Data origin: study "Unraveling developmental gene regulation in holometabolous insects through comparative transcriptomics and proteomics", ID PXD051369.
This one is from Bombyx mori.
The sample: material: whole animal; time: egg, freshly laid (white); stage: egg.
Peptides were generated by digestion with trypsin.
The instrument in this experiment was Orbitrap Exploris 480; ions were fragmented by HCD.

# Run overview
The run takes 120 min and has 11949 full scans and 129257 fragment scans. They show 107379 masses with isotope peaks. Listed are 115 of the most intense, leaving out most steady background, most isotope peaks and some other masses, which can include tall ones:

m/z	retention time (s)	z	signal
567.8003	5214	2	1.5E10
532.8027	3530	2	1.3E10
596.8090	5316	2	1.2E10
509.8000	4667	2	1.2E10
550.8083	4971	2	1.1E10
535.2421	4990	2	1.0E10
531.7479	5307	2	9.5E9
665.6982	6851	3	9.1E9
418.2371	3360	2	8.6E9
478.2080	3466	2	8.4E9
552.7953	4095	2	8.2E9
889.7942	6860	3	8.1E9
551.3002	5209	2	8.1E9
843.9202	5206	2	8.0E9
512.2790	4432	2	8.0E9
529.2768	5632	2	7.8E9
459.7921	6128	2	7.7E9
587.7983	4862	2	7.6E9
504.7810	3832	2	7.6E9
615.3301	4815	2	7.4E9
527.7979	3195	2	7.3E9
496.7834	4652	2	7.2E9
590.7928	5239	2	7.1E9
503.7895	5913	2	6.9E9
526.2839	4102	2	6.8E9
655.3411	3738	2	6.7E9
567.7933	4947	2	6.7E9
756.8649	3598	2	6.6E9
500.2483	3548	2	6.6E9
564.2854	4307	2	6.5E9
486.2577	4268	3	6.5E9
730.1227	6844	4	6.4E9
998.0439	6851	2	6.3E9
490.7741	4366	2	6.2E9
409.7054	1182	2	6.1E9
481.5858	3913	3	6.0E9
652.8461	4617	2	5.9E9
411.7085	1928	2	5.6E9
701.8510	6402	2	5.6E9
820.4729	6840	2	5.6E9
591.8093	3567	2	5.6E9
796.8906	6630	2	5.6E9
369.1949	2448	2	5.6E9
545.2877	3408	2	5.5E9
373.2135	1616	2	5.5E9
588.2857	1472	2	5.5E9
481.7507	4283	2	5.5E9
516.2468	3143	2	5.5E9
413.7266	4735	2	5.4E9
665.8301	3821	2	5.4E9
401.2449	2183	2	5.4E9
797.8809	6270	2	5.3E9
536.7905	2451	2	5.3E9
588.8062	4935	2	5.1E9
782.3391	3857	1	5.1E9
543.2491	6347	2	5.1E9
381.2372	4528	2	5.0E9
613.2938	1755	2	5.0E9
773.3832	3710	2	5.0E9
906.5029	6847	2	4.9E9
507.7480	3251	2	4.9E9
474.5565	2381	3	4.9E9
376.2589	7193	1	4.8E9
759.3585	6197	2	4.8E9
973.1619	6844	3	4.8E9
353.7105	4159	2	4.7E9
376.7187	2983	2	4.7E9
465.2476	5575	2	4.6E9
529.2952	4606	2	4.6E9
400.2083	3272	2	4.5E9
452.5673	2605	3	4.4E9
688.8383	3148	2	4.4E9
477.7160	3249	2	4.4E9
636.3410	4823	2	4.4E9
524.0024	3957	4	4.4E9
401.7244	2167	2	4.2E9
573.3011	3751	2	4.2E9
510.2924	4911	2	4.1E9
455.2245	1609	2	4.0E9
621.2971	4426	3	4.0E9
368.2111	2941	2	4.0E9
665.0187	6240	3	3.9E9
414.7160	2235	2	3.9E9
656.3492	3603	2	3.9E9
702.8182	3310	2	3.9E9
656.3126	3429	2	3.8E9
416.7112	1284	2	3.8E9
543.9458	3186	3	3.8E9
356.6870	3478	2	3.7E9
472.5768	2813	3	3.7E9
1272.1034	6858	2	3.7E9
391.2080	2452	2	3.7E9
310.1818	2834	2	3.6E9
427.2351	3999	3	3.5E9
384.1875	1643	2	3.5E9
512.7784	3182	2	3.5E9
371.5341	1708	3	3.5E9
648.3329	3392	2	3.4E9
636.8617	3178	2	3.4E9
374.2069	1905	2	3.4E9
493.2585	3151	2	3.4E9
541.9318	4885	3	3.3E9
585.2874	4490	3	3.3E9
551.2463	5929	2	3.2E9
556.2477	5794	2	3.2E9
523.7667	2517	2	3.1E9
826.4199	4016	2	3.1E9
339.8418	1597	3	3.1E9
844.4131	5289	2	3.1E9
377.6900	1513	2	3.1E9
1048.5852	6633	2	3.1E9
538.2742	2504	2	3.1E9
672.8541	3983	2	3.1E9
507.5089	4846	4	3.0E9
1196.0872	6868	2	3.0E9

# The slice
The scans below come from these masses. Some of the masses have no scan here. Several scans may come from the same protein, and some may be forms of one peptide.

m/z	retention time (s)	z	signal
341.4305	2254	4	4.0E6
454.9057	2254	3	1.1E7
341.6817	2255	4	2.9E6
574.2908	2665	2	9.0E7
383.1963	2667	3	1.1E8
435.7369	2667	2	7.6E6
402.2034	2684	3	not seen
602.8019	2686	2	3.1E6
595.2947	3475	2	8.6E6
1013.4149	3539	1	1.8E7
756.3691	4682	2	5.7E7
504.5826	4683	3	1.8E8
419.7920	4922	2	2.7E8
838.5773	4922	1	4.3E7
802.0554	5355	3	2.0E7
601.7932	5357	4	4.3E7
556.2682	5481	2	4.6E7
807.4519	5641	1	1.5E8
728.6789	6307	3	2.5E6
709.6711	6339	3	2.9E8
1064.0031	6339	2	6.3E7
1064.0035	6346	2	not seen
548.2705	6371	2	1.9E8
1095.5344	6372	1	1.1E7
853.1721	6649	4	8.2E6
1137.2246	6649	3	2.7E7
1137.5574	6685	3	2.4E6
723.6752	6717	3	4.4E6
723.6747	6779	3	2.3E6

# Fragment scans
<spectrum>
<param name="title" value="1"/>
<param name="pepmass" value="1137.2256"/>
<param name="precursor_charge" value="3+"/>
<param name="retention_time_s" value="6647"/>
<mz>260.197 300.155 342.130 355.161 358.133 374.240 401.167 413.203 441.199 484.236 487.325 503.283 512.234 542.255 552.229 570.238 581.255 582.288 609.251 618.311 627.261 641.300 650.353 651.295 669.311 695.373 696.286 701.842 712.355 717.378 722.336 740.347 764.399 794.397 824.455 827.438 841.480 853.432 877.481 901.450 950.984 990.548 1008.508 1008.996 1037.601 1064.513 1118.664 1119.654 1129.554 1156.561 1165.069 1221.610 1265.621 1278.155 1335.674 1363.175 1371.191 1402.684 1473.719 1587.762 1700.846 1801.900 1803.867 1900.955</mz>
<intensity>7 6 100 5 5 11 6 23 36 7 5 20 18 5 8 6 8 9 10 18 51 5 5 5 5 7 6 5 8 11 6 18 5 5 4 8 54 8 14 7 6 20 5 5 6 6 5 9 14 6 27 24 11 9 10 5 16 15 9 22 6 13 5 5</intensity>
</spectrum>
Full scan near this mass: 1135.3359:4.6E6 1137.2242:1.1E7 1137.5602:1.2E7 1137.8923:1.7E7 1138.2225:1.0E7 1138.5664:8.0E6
Peptide matches:
  EVPEDVADILANQDVTINAHQFC(+57.02)IVDENLK - secure
Source protein: folate gamma-glutamyl hydrolase (A0A8R2R0W1)
Identified fragments:
ion	m/z
y2	260.197
y3	374.240
y4	503.283
y5	618.311
y6	717.378
y10	1265.621
y11	1402.684
y11++	701.842
y12	1473.719
y13	1587.762
y14	1700.846
y15	1801.900
y15++	901.450
y16	1900.955
y16++	950.984
y17++	1008.508
y19++	1129.554
y20++	1165.069
y21++	1221.610
y22++	1278.155
y23++	1335.674
y24++	1371.191
b5	570.238
b6	669.311
b7	740.347
y20-NH3++	1156.561
b5-H2O	552.229
b6-H2O	651.295
b7-H2O	722.336
b20-NH3++	1064.513
a7	712.355
int ADI	300.155
int PED	342.130
int NQD	358.133
int DVAD	401.167
int VPED	441.199
int PEDVA	512.234
int PEDVAD	627.261

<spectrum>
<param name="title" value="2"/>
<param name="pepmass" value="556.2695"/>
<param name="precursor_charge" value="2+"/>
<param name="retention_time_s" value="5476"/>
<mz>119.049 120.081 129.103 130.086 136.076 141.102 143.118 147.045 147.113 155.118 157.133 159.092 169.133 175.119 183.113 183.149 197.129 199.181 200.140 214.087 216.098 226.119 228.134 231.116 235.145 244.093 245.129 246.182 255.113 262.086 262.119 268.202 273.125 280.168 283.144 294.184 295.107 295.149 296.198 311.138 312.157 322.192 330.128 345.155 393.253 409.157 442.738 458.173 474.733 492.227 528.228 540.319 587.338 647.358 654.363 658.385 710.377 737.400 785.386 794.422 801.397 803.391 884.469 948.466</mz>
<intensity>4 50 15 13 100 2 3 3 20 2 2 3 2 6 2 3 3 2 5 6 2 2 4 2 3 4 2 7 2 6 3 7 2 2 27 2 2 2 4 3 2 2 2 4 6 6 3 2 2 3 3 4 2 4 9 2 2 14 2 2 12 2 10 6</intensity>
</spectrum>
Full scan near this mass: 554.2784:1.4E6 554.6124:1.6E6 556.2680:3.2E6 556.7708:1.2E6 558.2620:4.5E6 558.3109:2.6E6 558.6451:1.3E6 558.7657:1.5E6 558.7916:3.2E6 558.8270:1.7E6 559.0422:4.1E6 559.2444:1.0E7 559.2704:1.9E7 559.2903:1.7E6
Peptide matches:
  YFM(+15.99)NFFVK - secure
Source protein: folate gamma-glutamyl hydrolase (A0A8R2R0W1)
Identified fragments:
ion	m/z
y1	147.113
y2	246.182
y3	393.253
y4	540.319
y5	654.363
y6	801.397
y7	948.466
y7++	474.733
b2	311.138
b3	458.173
y1-H2O	129.103
y1-NH3	130.086
y6-CH4SO	737.400
y7-CH4SO	884.469
y7-CH4SO++	442.738
a2	283.144
int M(+15.99)N	262.086
int NF	262.119
int FM(+15.99)N	409.157
F immonium	120.081
Y immonium	136.076

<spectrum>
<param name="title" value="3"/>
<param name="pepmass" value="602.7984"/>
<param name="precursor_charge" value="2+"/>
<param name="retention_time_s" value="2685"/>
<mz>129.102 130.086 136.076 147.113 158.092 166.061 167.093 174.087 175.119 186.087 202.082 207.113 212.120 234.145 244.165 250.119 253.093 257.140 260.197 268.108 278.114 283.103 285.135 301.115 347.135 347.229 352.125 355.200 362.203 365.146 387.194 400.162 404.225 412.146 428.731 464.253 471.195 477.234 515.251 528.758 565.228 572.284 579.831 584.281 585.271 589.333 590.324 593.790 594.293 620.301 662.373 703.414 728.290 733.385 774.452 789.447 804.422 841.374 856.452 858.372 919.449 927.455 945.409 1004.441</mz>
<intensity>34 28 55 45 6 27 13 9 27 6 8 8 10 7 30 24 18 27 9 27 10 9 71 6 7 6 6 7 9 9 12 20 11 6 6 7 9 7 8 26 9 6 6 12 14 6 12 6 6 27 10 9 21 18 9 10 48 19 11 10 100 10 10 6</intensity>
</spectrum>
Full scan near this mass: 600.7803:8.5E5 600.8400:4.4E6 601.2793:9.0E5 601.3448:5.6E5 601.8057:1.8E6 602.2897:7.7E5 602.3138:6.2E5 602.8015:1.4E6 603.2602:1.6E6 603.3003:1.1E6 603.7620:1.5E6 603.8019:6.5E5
Peptide matches:
  NYAH(+57.02)SLDSIK - probable
Source protein: folate gamma-glutamyl hydrolase (A0A8R2R0W1)
Identified fragments:
ion	m/z
y1	147.113
y2	260.197
y3	347.229
y6	662.373
y7	856.452
y7++	428.731
y8++	464.253
b2	278.114
b7	858.372
b8	945.409
y1-H2O	129.102
y1-NH3	130.086
a2	250.119
precursor-NH3++	594.293
Y immonium	136.076

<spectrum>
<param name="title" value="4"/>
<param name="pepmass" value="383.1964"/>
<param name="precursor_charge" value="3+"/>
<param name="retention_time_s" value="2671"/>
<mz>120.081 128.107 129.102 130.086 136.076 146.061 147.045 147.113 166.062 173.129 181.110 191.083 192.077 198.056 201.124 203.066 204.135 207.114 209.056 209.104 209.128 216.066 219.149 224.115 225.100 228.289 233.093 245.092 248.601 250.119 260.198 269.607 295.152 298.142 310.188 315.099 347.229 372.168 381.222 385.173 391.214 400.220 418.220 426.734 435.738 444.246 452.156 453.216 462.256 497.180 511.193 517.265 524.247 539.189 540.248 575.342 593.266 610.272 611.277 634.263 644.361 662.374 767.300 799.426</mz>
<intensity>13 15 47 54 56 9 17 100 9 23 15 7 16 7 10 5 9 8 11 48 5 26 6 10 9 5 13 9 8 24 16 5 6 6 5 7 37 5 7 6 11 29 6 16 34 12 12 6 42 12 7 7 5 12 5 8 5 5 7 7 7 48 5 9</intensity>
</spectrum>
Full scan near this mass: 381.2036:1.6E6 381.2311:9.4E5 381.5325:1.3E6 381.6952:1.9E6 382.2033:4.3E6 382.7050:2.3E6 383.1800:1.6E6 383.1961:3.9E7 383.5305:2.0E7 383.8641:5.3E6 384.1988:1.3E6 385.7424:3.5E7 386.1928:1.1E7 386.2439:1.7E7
Compared with scan 3, this peptide measures about 57.01 Da lighter. Shared peaks include that scan's y1, y2, y3 and y6. Shifted by that mass, divided by the ion's charge: that scan's y7 to 799.426, y7++ to 400.220, y8++ to 435.738.
Peptide matches:
  NYAHSLDSIK - secure
Source protein: folate gamma-glutamyl hydrolase (A0A8R2R0W1)
Identified fragments:
ion	m/z
y1	147.113
y2	260.198
y3	347.229
y4	462.256
y5	575.342
y6	662.374
y7	799.426
y7++	400.220
y8++	435.738
y9++	517.265
y1-H2O	129.102
y1-NH3	130.086
y4-H2O	444.246
y6-H2O	644.361
y7-H2O++	391.214
y8-H2O++	426.734
a2	250.119
int SL-CO	173.129
int AH-CO	181.110
int SL	201.124
int DS	203.066
int AH	209.104
int HS	225.100
int YAH	372.168
Y immonium	136.076

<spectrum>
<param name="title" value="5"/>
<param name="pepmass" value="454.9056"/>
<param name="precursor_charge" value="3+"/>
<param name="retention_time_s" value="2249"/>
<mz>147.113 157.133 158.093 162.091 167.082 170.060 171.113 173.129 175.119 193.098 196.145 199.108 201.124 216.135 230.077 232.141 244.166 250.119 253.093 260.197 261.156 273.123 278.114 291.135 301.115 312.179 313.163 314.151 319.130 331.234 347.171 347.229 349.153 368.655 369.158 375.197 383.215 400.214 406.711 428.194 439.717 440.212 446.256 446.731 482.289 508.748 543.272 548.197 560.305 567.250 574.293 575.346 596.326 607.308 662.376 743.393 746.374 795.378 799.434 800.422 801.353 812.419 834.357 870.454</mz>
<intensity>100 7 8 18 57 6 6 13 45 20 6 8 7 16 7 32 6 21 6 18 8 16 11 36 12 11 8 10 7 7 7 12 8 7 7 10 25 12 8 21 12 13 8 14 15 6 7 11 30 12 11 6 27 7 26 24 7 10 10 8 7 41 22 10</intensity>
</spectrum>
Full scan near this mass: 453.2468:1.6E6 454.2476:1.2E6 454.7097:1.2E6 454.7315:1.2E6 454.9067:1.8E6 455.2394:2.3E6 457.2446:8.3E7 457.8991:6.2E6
Against scan 3, this peptide measures about 158.11 Da heavier. The peaks in common include scan 3's y1, y2, y3 and y6.
Peptide matches:
  SKNYAHSLDSIK - secure
Source protein: folate gamma-glutamyl hydrolase (A0A8R2R0W1)
Identified fragments:
ion	m/z
y1	147.113
y2	260.197
y3	347.229
y5	575.346
y6	662.376
y7	799.434
y7++	400.214
y10++	574.293
b2	216.135
b9++	508.748
b2-NH3	199.108
int NYA	349.153

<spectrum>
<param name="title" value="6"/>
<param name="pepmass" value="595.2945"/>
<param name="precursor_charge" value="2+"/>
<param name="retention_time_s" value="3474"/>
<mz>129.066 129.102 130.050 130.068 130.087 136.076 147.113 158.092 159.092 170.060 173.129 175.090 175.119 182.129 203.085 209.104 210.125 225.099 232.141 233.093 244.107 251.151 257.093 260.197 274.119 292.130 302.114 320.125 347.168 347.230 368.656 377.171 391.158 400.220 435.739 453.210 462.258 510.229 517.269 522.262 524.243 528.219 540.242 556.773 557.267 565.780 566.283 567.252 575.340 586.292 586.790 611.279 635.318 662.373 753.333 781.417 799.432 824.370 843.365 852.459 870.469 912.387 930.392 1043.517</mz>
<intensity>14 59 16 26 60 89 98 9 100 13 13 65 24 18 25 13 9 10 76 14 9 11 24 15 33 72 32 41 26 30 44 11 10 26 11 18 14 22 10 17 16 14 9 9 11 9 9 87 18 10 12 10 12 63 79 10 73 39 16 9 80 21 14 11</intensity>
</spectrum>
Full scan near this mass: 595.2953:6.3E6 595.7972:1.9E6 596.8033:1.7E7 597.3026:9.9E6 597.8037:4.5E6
Against scan 3, this peptide measures about 15.01 Da lighter. The peaks in common include that scan's y1, y2, y3 and y6. Moved by the same mass: scan 3's b7 to 843.365, b8 to 930.392.
Peptide matches:
  (+42.01)-NYAHSLDSIK - probable
Source protein: folate gamma-glutamyl hydrolase (A0A8R2R0W1)
Identified fragments:
ion	m/z
y1	147.113
y2	260.197
y3	347.230
y4	462.258
y5	575.340
y6	662.373
y7	799.432
y7++	400.220
y8	870.469
y8++	435.739
y9++	517.269
b2	320.125
b3	391.158
b4	528.219
b7	843.365
b8	930.392
y1-H2O	129.102
y1-NH3	130.087
y7-H2O	781.417
y8-H2O	852.459
b2-H2O	302.114
b8-H2O	912.387
a1	129.066
a2	292.130
precursor-H2O++	586.292
precursor-NH3++	586.790
int AH	209.104
int HS	225.099
int HSLD	453.210
Y immonium	136.076

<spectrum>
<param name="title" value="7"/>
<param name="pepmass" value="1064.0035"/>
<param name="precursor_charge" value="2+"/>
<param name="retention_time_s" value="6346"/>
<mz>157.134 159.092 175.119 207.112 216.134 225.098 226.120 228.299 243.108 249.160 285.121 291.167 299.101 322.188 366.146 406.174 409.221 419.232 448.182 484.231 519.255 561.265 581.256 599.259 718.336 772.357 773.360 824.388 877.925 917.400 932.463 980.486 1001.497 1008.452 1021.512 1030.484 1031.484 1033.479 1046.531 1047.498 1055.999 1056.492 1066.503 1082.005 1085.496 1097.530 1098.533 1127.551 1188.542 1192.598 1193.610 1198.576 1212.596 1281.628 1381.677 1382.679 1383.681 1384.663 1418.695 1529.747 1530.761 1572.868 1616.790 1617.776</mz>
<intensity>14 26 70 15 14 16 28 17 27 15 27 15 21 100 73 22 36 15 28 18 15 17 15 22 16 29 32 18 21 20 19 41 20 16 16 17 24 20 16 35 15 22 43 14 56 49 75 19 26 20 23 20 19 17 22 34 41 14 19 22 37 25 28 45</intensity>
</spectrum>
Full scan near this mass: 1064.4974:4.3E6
Peptide matches:
  ITC(+57.02)HSFGNLPLDFTSDFR - probable
Source protein: folate gamma-glutamyl hydrolase (A0A8R2R0W1)
Identified fragments:
ion	m/z
y1	175.119
y2	322.188
y6	772.357
y9	1097.530
y12	1381.677
b5	599.259
b8	917.400
b9	1030.484
b10	1127.551
y10-H2O	1192.598
b5-H2O	581.256
int SFGN	406.174
y10-H2O 13C	1193.610
y12 13C	1382.679
y12 13C2	1383.681

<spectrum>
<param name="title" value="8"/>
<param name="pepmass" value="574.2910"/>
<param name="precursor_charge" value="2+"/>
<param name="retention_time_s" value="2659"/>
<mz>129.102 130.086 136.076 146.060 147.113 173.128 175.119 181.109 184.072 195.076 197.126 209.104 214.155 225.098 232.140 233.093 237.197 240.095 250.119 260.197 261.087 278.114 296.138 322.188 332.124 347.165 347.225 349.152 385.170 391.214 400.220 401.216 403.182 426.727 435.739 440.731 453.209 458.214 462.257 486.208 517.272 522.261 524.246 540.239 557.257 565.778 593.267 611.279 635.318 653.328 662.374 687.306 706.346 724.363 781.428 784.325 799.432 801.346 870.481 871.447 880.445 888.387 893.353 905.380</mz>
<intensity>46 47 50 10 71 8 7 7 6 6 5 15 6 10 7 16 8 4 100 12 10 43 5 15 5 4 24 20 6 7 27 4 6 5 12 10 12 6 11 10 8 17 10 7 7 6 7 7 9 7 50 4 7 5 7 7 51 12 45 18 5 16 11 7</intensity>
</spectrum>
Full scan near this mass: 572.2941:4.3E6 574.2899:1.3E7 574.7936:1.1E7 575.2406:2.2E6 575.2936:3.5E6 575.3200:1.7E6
The same neutral mass as scan 4, in a different charge state and at about the same time. The peaks in common include scan 4's y1, y2, y4, y6, y7, y7++, y8++ and y9++.
Peptide matches:
  NYAHSLDSIK - secure
Source protein: folate gamma-glutamyl hydrolase (A0A8R2R0W1)
Identified fragments:
ion	m/z
y1	147.113
y2	260.197
y4	462.257
y6	662.374
y7	799.432
y7++	400.220
y8++	435.739
y9++	517.272
b2	278.114
b3	349.152
b4	486.208
b8	888.387
y1-H2O	129.102
y1-NH3	130.086
y7-H2O	781.428
y7-H2O++	391.214
b2-NH3	261.087
b3-NH3	332.124
b7-NH3	784.325
a2	250.119
a4	458.214
precursor-NH3++	565.778
int AH-CO	181.109
int AH	209.104
int HS	225.098
int AHS	296.138
int SLDS	403.182
int HSLD	453.209
Y immonium	136.076

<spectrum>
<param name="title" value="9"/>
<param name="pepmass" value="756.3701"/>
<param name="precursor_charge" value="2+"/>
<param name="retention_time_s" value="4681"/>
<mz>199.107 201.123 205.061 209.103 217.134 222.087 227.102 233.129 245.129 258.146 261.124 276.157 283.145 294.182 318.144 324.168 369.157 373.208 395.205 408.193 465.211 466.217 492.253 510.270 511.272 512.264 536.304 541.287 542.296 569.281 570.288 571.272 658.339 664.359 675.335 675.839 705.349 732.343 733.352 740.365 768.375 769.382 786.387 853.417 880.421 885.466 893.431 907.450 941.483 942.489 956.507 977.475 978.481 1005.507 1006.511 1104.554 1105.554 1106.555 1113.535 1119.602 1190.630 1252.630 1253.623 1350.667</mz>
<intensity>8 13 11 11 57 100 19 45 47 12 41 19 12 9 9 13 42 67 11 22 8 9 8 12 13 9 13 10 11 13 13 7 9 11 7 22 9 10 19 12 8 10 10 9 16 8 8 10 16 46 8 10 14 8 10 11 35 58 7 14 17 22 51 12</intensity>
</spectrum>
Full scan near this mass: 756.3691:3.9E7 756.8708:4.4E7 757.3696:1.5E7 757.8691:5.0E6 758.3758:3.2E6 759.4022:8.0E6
Peptide matches:
  YPFYGVQFHPEK - secure
Source protein: folate gamma-glutamyl hydrolase (A0A8R2R0W1)
Identified fragments:
ion	m/z
y2	276.157
y3	373.208
y4	510.270
y8	941.483
y9	1104.554
b2	261.124
b3	408.193
y2-H2O	258.146
y4-H2O	492.253
y6-NH3	768.375
a2	233.129
int PFYG	465.211
int VQFH	512.264

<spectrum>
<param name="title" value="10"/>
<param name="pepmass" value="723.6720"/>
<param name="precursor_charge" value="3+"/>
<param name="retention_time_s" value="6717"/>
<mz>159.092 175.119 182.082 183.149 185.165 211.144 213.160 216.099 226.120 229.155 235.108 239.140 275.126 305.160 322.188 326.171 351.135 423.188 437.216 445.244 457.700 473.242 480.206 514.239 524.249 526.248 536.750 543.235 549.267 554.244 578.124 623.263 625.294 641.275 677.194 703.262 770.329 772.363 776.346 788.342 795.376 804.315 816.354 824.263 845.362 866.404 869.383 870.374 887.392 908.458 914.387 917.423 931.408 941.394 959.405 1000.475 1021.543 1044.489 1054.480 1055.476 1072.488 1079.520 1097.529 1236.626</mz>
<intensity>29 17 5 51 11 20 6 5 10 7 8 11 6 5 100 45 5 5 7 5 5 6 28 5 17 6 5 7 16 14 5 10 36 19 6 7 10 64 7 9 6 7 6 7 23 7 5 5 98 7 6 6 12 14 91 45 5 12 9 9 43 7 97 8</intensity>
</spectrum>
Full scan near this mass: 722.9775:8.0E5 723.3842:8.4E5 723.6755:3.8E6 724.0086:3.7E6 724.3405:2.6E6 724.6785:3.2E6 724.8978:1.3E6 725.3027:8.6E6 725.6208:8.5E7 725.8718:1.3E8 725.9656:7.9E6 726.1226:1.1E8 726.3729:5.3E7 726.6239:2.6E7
Against scan 7, this peptide measures about 42.00 Da heavier. Recurring here: that scan's y1, y2, y6 and y9. Moved by the same mass: scan 7's b5 to 641.275, b8 to 959.405, b9 to 1072.488.
Peptide matches:
  (+42.01)-ITC(+57.02)HSFGNLPLDFTSDFR - probable
Source protein: folate gamma-glutamyl hydrolase (A0A8R2R0W1)
Identified fragments:
ion	m/z
y1	175.119
y2	322.188
y3	437.216
y4	524.249
y5	625.294
y6	772.363
y7	887.392
y8	1000.475
y9	1097.529
y9++	549.267
b4	554.244
b5	641.275
b6	788.342
b7	845.362
b7++	423.188
b8	959.405
b8++	480.206
b9	1072.488
b9++	536.750
y2-NH3	305.160
y7-H2O	869.383
y9-H2O	1079.520
b2-H2O	239.140
b5-H2O	623.263
b6-H2O	770.329
b8-H2O	941.394
b9-H2O	1054.480
a2	229.155
a4	526.248
a8	931.408
a9	1044.489
int LP-CO	183.149
int LP	211.144
int SF	235.108
int PLD	326.171
int PLDF	473.242
b9-H2O 13C	1055.476

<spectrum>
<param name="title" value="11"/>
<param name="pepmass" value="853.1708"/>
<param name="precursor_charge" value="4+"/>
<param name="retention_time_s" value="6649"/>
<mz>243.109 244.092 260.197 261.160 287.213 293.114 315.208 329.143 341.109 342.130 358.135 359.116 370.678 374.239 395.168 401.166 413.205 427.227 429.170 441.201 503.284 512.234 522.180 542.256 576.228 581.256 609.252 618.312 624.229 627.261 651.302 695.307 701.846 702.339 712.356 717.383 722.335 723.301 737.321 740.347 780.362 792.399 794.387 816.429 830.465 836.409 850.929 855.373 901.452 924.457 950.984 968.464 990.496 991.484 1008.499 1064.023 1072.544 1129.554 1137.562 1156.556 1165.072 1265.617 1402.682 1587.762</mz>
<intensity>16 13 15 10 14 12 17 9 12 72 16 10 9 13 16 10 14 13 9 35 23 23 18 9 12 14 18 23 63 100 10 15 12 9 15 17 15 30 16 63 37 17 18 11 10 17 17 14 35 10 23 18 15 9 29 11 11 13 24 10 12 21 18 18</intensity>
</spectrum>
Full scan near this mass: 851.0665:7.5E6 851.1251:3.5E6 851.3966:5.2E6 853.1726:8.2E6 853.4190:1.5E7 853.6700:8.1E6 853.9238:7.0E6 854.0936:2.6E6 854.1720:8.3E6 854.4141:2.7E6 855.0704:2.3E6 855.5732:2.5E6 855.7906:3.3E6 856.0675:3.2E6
Same neutral mass as scan 1, at another charge and at about the same time. The peaks in common include that scan's y11, y11++, y13, y15++, y16++, y17++, y19++ and y20++.
Peptide matches:
  EVPEDVADILANQDVTINAHQFC(+57.02)IVDENLK - secure
Source protein: folate gamma-glutamyl hydrolase (A0A8R2R0W1)
Identified fragments:
ion	m/z
y2	260.197
y3	374.239
y4	503.284
y5	618.312
y6	717.383
y7	830.465
y8	990.496
y9	1137.562
y10	1265.617
y11	1402.682
y11++	701.846
y13	1587.762
y13++	794.387
y14++	850.929
y15++	901.452
y16++	950.984
y17++	1008.499
y19++	1129.554
y20++	1165.072
b7	740.347
b8	855.373
b9	968.464
y20-NH3++	1156.556
b6-H2O	651.302
b7-H2O	722.335
b20-H2O++	1064.023
a7	712.356
int NQ	243.109
int QD	244.092
int PED	342.130
int NQD	358.135
int DVAD	401.166
int VPED	441.201
int PEDVA	512.234
int PEDVAD	627.261

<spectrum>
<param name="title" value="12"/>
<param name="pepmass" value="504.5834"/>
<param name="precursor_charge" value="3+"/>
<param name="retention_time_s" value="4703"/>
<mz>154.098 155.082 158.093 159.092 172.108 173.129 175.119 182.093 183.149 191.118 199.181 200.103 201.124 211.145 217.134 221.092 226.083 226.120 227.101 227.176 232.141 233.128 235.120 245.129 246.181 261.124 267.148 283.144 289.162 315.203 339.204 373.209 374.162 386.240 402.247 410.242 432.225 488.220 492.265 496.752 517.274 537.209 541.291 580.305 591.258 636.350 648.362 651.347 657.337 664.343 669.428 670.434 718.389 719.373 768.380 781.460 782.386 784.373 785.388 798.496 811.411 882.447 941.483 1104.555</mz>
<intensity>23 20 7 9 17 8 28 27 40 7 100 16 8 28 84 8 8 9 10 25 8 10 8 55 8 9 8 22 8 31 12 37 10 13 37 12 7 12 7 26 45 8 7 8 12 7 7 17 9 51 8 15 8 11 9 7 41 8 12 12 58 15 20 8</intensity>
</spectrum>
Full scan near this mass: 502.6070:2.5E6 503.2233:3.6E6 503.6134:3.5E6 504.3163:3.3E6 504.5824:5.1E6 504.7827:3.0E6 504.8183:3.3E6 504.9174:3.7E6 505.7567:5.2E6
The same neutral mass as scan 9, in a different charge state and at about the same time. Recurring here: scan 9's b2, y3, y8 and y9.
Peptide matches:
  YPFYGVQFHPEK - probable
Source protein: folate gamma-glutamyl hydrolase (A0A8R2R0W1)
Identified fragments:
ion	m/z
y3	373.209
y5	657.337
y6	785.388
y8	941.483
y9	1104.555
b2	261.124
y4-H2O	492.265
y6-NH3	768.380
a2	233.128

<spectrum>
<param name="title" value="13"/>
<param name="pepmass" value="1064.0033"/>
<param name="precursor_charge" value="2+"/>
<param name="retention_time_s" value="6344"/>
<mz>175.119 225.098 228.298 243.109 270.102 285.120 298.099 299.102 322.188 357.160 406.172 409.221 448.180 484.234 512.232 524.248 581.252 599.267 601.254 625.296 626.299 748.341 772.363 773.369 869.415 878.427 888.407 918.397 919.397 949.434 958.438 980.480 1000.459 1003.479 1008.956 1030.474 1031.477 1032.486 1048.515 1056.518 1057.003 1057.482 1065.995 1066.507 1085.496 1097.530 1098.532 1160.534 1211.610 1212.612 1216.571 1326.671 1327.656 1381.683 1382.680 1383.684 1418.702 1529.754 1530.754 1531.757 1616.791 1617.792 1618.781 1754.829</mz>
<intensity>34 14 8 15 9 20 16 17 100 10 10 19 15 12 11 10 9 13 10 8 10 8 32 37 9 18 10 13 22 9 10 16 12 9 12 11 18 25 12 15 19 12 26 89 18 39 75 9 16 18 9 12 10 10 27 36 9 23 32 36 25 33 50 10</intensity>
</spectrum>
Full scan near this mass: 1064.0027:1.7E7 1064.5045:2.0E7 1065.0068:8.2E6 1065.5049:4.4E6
The same precursor as scan 7 and at about the same time. Recurring here: that scan's b5, b9, y1, y2, y6, y9 and y12.
Peptide matches:
  ITC(+57.02)HSFGNLPLDFTSDFR - secure
Source protein: folate gamma-glutamyl hydrolase (A0A8R2R0W1)
Identified fragments:
ion	m/z
y1	175.119
y2	322.188
y4	524.248
y5	625.296
y6	772.363
y8	1000.459
y9	1097.530
y12	1381.683
b4	512.232
b5	599.267
b9	1030.474
b3-H2O	357.160
b5-H2O	581.252
a4	484.234
int SFGN	406.172

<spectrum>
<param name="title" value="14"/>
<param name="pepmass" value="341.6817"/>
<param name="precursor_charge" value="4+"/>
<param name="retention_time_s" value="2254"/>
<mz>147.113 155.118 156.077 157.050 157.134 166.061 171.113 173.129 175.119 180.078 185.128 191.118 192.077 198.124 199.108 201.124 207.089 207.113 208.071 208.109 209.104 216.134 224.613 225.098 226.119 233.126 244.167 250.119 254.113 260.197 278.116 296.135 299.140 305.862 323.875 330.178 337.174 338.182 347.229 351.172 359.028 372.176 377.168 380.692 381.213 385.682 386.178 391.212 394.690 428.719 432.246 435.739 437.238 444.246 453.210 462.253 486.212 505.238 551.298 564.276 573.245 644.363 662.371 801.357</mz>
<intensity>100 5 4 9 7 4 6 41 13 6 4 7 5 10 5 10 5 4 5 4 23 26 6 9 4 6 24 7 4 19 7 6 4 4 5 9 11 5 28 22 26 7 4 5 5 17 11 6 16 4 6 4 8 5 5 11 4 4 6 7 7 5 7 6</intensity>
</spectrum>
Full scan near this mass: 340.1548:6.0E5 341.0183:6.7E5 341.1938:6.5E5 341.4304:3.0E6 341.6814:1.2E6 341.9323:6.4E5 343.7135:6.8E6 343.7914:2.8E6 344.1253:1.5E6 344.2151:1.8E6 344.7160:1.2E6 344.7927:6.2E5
Peptide matches:
  SKNYAHSLDSIK selected as M+1 - secure
Source protein: folate gamma-glutamyl hydrolase (A0A8R2R0W1)
Identified fragments:
ion	m/z
y1	147.113
y2	260.197
y3	347.229
y4	462.253
y6	662.371
y8++	435.739
b2	216.134
b3	330.178
b5	564.276
b6++	351.172
b7++	394.690
y4-H2O	444.246
y6-H2O	644.363
y7-H2O++	391.212
b2-H2O	198.124
b2-NH3	199.108
b7-H2O++	385.682
b7-NH3++	386.178
precursor-NH3++++	337.174
int SL-CO	173.129
int SL	201.124
int HS-H2O	207.089
int AH	209.104
int HS	225.098
int NY-CO	250.119
int NY	278.116
int AHS	296.135
int HSL	338.182
int HSLD	453.210
int NYAH	486.212

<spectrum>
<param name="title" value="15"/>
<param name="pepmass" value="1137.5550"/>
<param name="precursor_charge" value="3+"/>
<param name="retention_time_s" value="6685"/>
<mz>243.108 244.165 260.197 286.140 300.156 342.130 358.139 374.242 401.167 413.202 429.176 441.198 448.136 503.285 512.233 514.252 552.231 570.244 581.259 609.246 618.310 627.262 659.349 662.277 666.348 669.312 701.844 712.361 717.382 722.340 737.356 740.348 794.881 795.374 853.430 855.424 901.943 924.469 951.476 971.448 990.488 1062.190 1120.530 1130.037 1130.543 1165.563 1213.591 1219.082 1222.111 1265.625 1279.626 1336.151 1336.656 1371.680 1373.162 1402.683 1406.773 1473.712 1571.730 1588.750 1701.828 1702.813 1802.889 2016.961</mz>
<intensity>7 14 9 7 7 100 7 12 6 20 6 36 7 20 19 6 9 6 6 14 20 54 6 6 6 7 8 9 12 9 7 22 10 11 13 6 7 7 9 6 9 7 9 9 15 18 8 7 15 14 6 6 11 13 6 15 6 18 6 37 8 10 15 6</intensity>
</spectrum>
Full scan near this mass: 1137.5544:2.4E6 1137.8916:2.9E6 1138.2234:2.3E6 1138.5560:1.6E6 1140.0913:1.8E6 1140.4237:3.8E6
Relative to scan 1, the neutral mass is about 0.99 Da heavier. The peaks in common include that scan's y3, y4, y5, y6, y10, y11, y11++ and y12. Moved by the same mass, divided by the ion's charge: that scan's y13 to 1588.750, y14 to 1701.828, y15 to 1802.889, y15++ to 901.943, y16++ to 951.476.
Peptide matches:
  EVPEDVADILANQDVTIN(+0.98)AHQFC(+57.02)IVDENLK - probable
Source protein: folate gamma-glutamyl hydrolase (A0A8R2R0W1)
Identified fragments:
ion	m/z
y2	260.197
y3	374.242
y4	503.285
y5	618.310
y6	717.382
y8	990.488
y10	1265.625
y11	1402.683
y11++	701.844
y12	1473.712
y12++	737.356
y13	1588.750
y13++	794.881
y14	1701.828
y15	1802.889
y15++	901.943
y16++	951.476
y17	2016.961
y19++	1130.037
y20++	1165.563
y21++	1222.111
y23++	1336.151
y24++	1371.680
b5	570.244
b6	669.312
b7	740.348
y9-NH3	1120.530
y13-NH3	1571.730
y21-NH3++	1213.591
b5-H2O	552.231
b7-H2O	722.340
int NQ	243.108
int DVA	286.140
int ADI	300.156
int PED	342.130
int NQD	358.139
int DVAD	401.167
int ANQD	429.176
int VPED	441.198
int PEDVA	512.233
int PEDVAD	627.262
y19++ 13C	1130.543
y23++ 13C	1336.656

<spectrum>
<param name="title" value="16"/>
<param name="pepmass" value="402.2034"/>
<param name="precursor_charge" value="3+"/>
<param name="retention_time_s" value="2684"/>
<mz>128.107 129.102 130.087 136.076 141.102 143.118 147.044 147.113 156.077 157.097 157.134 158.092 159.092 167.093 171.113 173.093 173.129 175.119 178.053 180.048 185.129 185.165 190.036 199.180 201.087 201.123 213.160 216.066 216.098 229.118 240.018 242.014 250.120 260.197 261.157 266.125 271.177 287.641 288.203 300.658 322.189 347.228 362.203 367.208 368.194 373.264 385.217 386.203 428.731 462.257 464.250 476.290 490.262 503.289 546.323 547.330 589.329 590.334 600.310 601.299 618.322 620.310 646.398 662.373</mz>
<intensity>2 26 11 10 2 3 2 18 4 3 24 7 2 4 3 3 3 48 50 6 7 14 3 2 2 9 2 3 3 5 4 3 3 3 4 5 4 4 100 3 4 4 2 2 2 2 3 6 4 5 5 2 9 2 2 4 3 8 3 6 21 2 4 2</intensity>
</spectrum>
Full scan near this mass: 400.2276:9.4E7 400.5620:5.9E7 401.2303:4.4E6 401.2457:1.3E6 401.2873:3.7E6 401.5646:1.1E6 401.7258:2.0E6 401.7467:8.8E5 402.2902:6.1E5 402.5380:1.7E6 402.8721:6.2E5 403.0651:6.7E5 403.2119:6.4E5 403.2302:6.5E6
Peptide matches:
  NYAH(+57.02)SLDSIK - uncertain
Source protein: folate gamma-glutamyl hydrolase (A0A8R2R0W1), if the peptide is right
Identified fragments:
ion	m/z
y1	147.113
y2	260.197
y3	347.228
y4	462.257
y6	662.373
y7++	428.731
y8++	464.250
y1-H2O	129.102
y1-NH3	130.087
a2	250.120
Y immonium	136.076

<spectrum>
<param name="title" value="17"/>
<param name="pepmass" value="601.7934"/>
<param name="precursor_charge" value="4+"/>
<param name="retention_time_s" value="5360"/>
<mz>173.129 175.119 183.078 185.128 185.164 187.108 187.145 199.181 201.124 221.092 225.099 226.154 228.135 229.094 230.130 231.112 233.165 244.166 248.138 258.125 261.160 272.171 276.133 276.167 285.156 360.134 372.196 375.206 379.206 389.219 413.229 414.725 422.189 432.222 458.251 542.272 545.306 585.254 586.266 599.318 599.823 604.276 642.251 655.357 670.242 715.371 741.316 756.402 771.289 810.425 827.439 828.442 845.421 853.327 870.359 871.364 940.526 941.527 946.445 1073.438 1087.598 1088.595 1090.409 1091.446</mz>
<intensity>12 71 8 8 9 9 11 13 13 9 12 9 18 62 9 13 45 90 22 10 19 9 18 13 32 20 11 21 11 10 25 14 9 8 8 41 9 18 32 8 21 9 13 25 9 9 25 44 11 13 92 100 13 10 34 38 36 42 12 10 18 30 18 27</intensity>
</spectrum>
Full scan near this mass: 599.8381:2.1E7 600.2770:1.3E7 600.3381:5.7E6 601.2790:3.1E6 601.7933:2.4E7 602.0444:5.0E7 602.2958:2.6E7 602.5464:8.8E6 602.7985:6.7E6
Peptide matches:
  VTSHSNDEYGVQFIATIEHTR - secure
Source protein: folate gamma-glutamyl hydrolase (A0A8R2R0W1)
Identified fragments:
ion	m/z
y1	175.119
y2	276.167
y3	413.229
y4	542.272
y5	655.357
y6	756.402
y7	827.439
y8	940.526
y9	1087.598
b2	201.124
b7	741.316
b8	870.359
y7-NH3	810.425
y10-H2O++	599.318
y10-NH3++	599.823
b8-NH3	853.327
b10-NH3	1073.438
b11-H2O++	586.266
a2	173.129
int GVQ	285.156
int VQF	375.206
int QFI	389.219
int GVQF	432.222
b8 13C	871.364
y8 13C	941.527

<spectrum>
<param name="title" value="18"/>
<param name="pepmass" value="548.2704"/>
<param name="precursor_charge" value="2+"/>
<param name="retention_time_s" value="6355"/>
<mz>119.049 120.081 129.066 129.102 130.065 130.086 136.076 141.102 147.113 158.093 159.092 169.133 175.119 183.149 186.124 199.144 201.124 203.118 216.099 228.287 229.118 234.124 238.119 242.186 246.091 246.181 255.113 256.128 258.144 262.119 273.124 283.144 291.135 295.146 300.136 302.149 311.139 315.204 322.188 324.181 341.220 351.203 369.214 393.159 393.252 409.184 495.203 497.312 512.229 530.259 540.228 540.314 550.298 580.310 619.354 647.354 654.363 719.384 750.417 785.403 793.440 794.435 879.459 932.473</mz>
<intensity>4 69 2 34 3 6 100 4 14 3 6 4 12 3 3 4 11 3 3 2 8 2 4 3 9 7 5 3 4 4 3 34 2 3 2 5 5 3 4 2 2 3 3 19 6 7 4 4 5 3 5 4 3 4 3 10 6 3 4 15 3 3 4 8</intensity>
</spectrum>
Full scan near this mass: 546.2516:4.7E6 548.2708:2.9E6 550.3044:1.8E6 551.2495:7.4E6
Compared with scan 2, the neutral mass is about 16.00 Da lighter. The peaks in common include scan 2's b2, y1, y2, y3, y4 and y5. Shifted by that mass: that scan's y6 to 785.403, y7 to 932.473.
Peptide matches:
  YFMNFFVK - secure
Source protein: folate gamma-glutamyl hydrolase (A0A8R2R0W1)
Identified fragments:
ion	m/z
y1	147.113
y2	246.181
y3	393.252
y4	540.314
y5	654.363
y6	785.403
y7	932.473
b2	311.139
y1-H2O	129.102
y1-NH3	130.086
a2	283.144
int NF-CO	234.124
int MN	246.091
int NF	262.119
int FF	295.146
int FMN	393.159
int FMNF	540.228
F immonium	120.081
Y immonium	136.076

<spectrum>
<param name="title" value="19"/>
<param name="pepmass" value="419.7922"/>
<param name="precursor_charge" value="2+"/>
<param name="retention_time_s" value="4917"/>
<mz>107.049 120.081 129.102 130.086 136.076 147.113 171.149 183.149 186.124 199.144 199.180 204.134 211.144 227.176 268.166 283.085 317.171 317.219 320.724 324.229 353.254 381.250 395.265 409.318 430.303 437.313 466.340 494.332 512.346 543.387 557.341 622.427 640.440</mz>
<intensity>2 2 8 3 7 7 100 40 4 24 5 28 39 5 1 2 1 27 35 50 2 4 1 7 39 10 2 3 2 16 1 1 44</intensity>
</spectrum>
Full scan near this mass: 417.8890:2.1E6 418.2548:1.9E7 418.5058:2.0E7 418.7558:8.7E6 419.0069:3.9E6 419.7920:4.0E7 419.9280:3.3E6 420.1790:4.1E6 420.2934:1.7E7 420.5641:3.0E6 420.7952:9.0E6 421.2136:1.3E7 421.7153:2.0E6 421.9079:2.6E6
Peptide matches:
  VVPILIGK - secure
Source protein: folate gamma-glutamyl hydrolase (A0A8R2R0W1)
Identified fragments:
ion	m/z
y1	147.113
y2	204.134
y3	317.219
y4	430.303
y5	543.387
y6	640.440
y6++	320.724
b2	199.144
y1-H2O	129.102
y1-NH3	130.086
y2-H2O	186.124
a2	171.149
int PI-CO	183.149
int IL-CO	199.180
int PI	211.144
int IL	227.176
int PIL	324.229
int PILI	437.313
int PILIG	494.332

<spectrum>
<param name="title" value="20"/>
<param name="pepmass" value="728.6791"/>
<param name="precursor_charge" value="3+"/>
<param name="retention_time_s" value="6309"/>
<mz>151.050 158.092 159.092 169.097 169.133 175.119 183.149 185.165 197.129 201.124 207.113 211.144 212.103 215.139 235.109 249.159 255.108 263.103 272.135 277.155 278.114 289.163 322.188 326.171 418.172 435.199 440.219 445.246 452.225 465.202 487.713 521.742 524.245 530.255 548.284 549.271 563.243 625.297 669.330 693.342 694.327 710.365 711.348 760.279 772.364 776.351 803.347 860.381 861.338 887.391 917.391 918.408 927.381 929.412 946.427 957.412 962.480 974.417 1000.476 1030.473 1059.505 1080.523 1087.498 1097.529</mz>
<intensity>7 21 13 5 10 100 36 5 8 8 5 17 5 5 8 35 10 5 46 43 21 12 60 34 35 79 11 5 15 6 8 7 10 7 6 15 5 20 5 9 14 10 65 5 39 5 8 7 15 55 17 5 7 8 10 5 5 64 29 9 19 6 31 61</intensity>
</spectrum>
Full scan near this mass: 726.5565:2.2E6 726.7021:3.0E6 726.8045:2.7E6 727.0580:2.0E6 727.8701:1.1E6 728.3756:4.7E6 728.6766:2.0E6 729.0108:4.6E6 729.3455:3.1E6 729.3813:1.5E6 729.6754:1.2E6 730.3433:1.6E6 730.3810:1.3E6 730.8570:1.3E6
Against scan 7, the neutral mass is about 57.02 Da heavier. Shared peaks include that scan's y1, y2, y6 and y9. Moved by the same mass: scan 7's b8 to 974.417, b9 to 1087.498.
Peptide matches:
  ITC(+57.02)H(+57.02)SFGNLPLDFTSDFR - favoured
Source protein: folate gamma-glutamyl hydrolase (A0A8R2R0W1), if the peptide is right
Identified fragments:
ion	m/z
y1	175.119
y2	322.188
y4	524.245
y5	625.297
y6	772.364
y7	887.391
y8	1000.476
y9	1097.529
y9++	549.271
b2	215.139
b6	803.347
b7	860.381
b8	974.417
b8++	487.713
b9	1087.498
y1-NH3	158.092
b2-H2O	197.129
a8	946.427
a9	1059.505
int LP-CO	183.149
int SF-CO	207.113
int LP	211.144
int SF	235.109
int DF	263.103
int PLD	326.171

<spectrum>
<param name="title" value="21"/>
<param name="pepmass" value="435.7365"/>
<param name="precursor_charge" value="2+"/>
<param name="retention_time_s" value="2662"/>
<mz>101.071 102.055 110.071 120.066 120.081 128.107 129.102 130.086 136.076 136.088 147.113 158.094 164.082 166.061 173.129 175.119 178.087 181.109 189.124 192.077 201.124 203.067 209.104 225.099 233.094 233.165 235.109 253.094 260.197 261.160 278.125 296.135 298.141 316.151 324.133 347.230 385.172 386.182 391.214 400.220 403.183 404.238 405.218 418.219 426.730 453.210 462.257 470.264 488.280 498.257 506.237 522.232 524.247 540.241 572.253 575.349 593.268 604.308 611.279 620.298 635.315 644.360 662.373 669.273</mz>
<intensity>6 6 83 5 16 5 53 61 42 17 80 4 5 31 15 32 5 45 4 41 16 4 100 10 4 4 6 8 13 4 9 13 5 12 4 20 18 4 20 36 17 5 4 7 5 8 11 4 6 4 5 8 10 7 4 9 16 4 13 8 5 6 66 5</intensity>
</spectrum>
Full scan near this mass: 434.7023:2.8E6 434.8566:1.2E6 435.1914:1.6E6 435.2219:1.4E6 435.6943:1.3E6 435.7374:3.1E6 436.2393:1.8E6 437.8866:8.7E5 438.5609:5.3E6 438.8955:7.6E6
Against scan 4, this peptide measures about 277.11 Da lighter. The two peak together, so the shorter may have broken off the longer in the ion source. Shared peaks include scan 4's y1, y2, y3, y4, y6 and y7++.
Peptide matches:
  AHSLDSIK - secure
Source protein: folate gamma-glutamyl hydrolase (A0A8R2R0W1)
Identified fragments:
ion	m/z
y1	147.113
y2	260.197
y3	347.230
y4	462.257
y6	662.373
y7++	400.220
b2	209.104
b3	296.135
b5	524.247
b6	611.279
y1-H2O	129.102
y1-NH3	130.086
y6-H2O	644.360
b3-H2O	278.125
b4-H2O	391.214
b5-H2O	506.237
b6-H2O	593.268
a2	181.109
precursor-H2O++	426.730
int SL-CO	173.129
int SL	201.124
int DS	203.067
int HS	225.099
int SLD-H2O	298.141
int SLD	316.151
int SLDS	403.183
int HSLD	453.210
H immonium	110.071

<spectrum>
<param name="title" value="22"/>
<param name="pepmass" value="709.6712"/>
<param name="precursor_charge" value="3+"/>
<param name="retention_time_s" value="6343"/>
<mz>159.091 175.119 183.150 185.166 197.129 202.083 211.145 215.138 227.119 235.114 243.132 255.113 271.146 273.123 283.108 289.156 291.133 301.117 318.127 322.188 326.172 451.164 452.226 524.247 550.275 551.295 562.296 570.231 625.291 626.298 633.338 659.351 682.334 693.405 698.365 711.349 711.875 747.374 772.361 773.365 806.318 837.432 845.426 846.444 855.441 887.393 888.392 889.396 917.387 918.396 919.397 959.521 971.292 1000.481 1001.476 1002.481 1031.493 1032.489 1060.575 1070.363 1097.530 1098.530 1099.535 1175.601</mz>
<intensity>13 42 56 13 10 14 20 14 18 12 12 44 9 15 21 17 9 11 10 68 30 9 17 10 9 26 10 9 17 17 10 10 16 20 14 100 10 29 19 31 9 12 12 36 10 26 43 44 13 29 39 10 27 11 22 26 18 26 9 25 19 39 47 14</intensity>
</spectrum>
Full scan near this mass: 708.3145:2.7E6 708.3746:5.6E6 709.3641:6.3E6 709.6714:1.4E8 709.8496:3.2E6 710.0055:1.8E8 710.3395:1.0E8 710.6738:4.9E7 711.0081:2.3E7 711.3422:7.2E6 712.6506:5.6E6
Same neutral mass as scan 13, in a different charge state and at about the same time. Shared peaks include that scan's y1, y2, y4, y5, y6, y8 and y9.
Peptide matches:
  ITC(+57.02)HSFGNLPLDFTSDFR - secure
Source protein: folate gamma-glutamyl hydrolase (A0A8R2R0W1)
Identified fragments:
ion	m/z
y1	175.119
y2	322.188
y4	524.247
y5	625.291
y6	772.361
y7	887.393
y8	1000.481
y9	1097.530
b2	215.138
b8	917.387
y12-H2O++	682.334
b2-H2O	197.129
b5-H2O++	291.133
a8	889.396

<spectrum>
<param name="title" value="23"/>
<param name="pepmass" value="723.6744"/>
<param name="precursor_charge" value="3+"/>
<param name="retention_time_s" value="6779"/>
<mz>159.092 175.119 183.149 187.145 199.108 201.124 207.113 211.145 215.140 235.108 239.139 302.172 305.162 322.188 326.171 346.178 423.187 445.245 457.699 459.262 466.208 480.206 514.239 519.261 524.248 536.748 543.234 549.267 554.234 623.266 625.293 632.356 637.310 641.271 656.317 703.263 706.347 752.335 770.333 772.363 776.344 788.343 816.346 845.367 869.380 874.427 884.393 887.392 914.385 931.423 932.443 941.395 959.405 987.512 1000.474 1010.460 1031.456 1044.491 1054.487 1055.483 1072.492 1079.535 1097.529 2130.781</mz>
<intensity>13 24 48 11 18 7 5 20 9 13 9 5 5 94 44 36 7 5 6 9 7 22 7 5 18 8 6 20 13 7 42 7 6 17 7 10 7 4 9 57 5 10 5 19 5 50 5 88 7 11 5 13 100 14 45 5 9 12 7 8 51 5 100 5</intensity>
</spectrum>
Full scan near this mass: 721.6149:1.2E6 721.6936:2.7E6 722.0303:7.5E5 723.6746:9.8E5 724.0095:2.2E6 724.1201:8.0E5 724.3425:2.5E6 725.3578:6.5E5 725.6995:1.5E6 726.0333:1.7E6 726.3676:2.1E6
The same precursor as scan 10. Shared peaks include scan 10's y2, y4, y5, y6, y7, y8, y9 and y9++.
Peptide matches:
  (+42.01)-ITC(+57.02)HSFGNLPLDFTSDFR - probable
Source protein: folate gamma-glutamyl hydrolase (A0A8R2R0W1)
Identified fragments:
ion	m/z
y1	175.119
y2	322.188
y4	524.248
y5	625.293
y6	772.363
y7	887.392
y8	1000.474
y9	1097.529
y9++	549.267
b4	554.234
b5	641.271
b6	788.343
b7	845.367
b7++	423.187
b8	959.405
b8++	480.206
b9	1072.492
b9++	536.748
y2-NH3	305.162
y7-H2O	869.380
b2-H2O	239.139
b5-H2O	623.266
b6-H2O	770.333
b8-H2O	941.395
b9-H2O	1054.487
a9	1044.491
int LP-CO	183.149
int SF-CO	207.113
int LP	211.145
int SF	235.108
int PLD	326.171
b9-H2O 13C	1055.483

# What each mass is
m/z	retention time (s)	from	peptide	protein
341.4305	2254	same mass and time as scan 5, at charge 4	SKNYAHSLDSIK	folate gamma-glutamyl hydrolase (A0A8R2R0W1)
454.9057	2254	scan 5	SKNYAHSLDSIK	folate gamma-glutamyl hydrolase (A0A8R2R0W1)
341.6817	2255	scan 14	SKNYAHSLDSIK selected as M+1	folate gamma-glutamyl hydrolase (A0A8R2R0W1)
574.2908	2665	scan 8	NYAHSLDSIK	folate gamma-glutamyl hydrolase (A0A8R2R0W1)
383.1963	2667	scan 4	NYAHSLDSIK	folate gamma-glutamyl hydrolase (A0A8R2R0W1)
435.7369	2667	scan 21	AHSLDSIK	folate gamma-glutamyl hydrolase (A0A8R2R0W1)
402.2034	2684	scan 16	NYAH(+57.02)SLDSIK (only a guess)	folate gamma-glutamyl hydrolase (A0A8R2R0W1), if the peptide is right
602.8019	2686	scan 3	NYAH(+57.02)SLDSIK	folate gamma-glutamyl hydrolase (A0A8R2R0W1)
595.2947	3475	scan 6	(+42.01)-NYAHSLDSIK	folate gamma-glutamyl hydrolase (A0A8R2R0W1)
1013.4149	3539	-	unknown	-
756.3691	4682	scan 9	YPFYGVQFHPEK	folate gamma-glutamyl hydrolase (A0A8R2R0W1)
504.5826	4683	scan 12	YPFYGVQFHPEK	folate gamma-glutamyl hydrolase (A0A8R2R0W1)
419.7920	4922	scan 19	VVPILIGK	folate gamma-glutamyl hydrolase (A0A8R2R0W1)
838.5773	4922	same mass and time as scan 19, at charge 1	VVPILIGK	folate gamma-glutamyl hydrolase (A0A8R2R0W1)
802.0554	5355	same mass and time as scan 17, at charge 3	VTSHSNDEYGVQFIATIEHTR	folate gamma-glutamyl hydrolase (A0A8R2R0W1)
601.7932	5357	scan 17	VTSHSNDEYGVQFIATIEHTR	folate gamma-glutamyl hydrolase (A0A8R2R0W1)
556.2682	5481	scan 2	YFM(+15.99)NFFVK	folate gamma-glutamyl hydrolase (A0A8R2R0W1)
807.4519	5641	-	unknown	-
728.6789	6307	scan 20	ITC(+57.02)H(+57.02)SFGNLPLDFTSDFR (uncertain)	folate gamma-glutamyl hydrolase (A0A8R2R0W1), if the peptide is right
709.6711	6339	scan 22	ITC(+57.02)HSFGNLPLDFTSDFR	folate gamma-glutamyl hydrolase (A0A8R2R0W1)
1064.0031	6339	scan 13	ITC(+57.02)HSFGNLPLDFTSDFR	folate gamma-glutamyl hydrolase (A0A8R2R0W1)
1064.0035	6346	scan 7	ITC(+57.02)HSFGNLPLDFTSDFR	folate gamma-glutamyl hydrolase (A0A8R2R0W1)
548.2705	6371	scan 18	YFMNFFVK	folate gamma-glutamyl hydrolase (A0A8R2R0W1)
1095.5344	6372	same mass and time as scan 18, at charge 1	YFMNFFVK	folate gamma-glutamyl hydrolase (A0A8R2R0W1)
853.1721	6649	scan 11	EVPEDVADILANQDVTINAHQFC(+57.02)IVDENLK	folate gamma-glutamyl hydrolase (A0A8R2R0W1)
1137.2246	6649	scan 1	EVPEDVADILANQDVTINAHQFC(+57.02)IVDENLK	folate gamma-glutamyl hydrolase (A0A8R2R0W1)
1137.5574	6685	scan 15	EVPEDVADILANQDVTIN(+0.98)AHQFC(+57.02)IVDENLK	folate gamma-glutamyl hydrolase (A0A8R2R0W1)
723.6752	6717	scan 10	(+42.01)-ITC(+57.02)HSFGNLPLDFTSDFR	folate gamma-glutamyl hydrolase (A0A8R2R0W1)
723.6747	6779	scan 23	(+42.01)-ITC(+57.02)HSFGNLPLDFTSDFR	folate gamma-glutamyl hydrolase (A0A8R2R0W1)

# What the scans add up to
- Scans 1, 2, 3, 4, 5, 6, 7, 8, 9, 10, 11, 12, 13, 14, 15, 17, 18, 19, 21, 22 and 23: 9 peptides of folate gamma-glutamyl hydrolase (A0A8R2R0W1). These scans cover residues 141-148, 225-242, 249-278, 288-320, 328-339 and 343-350 of its 399 residues. Scans 16 and 20 may belong here too.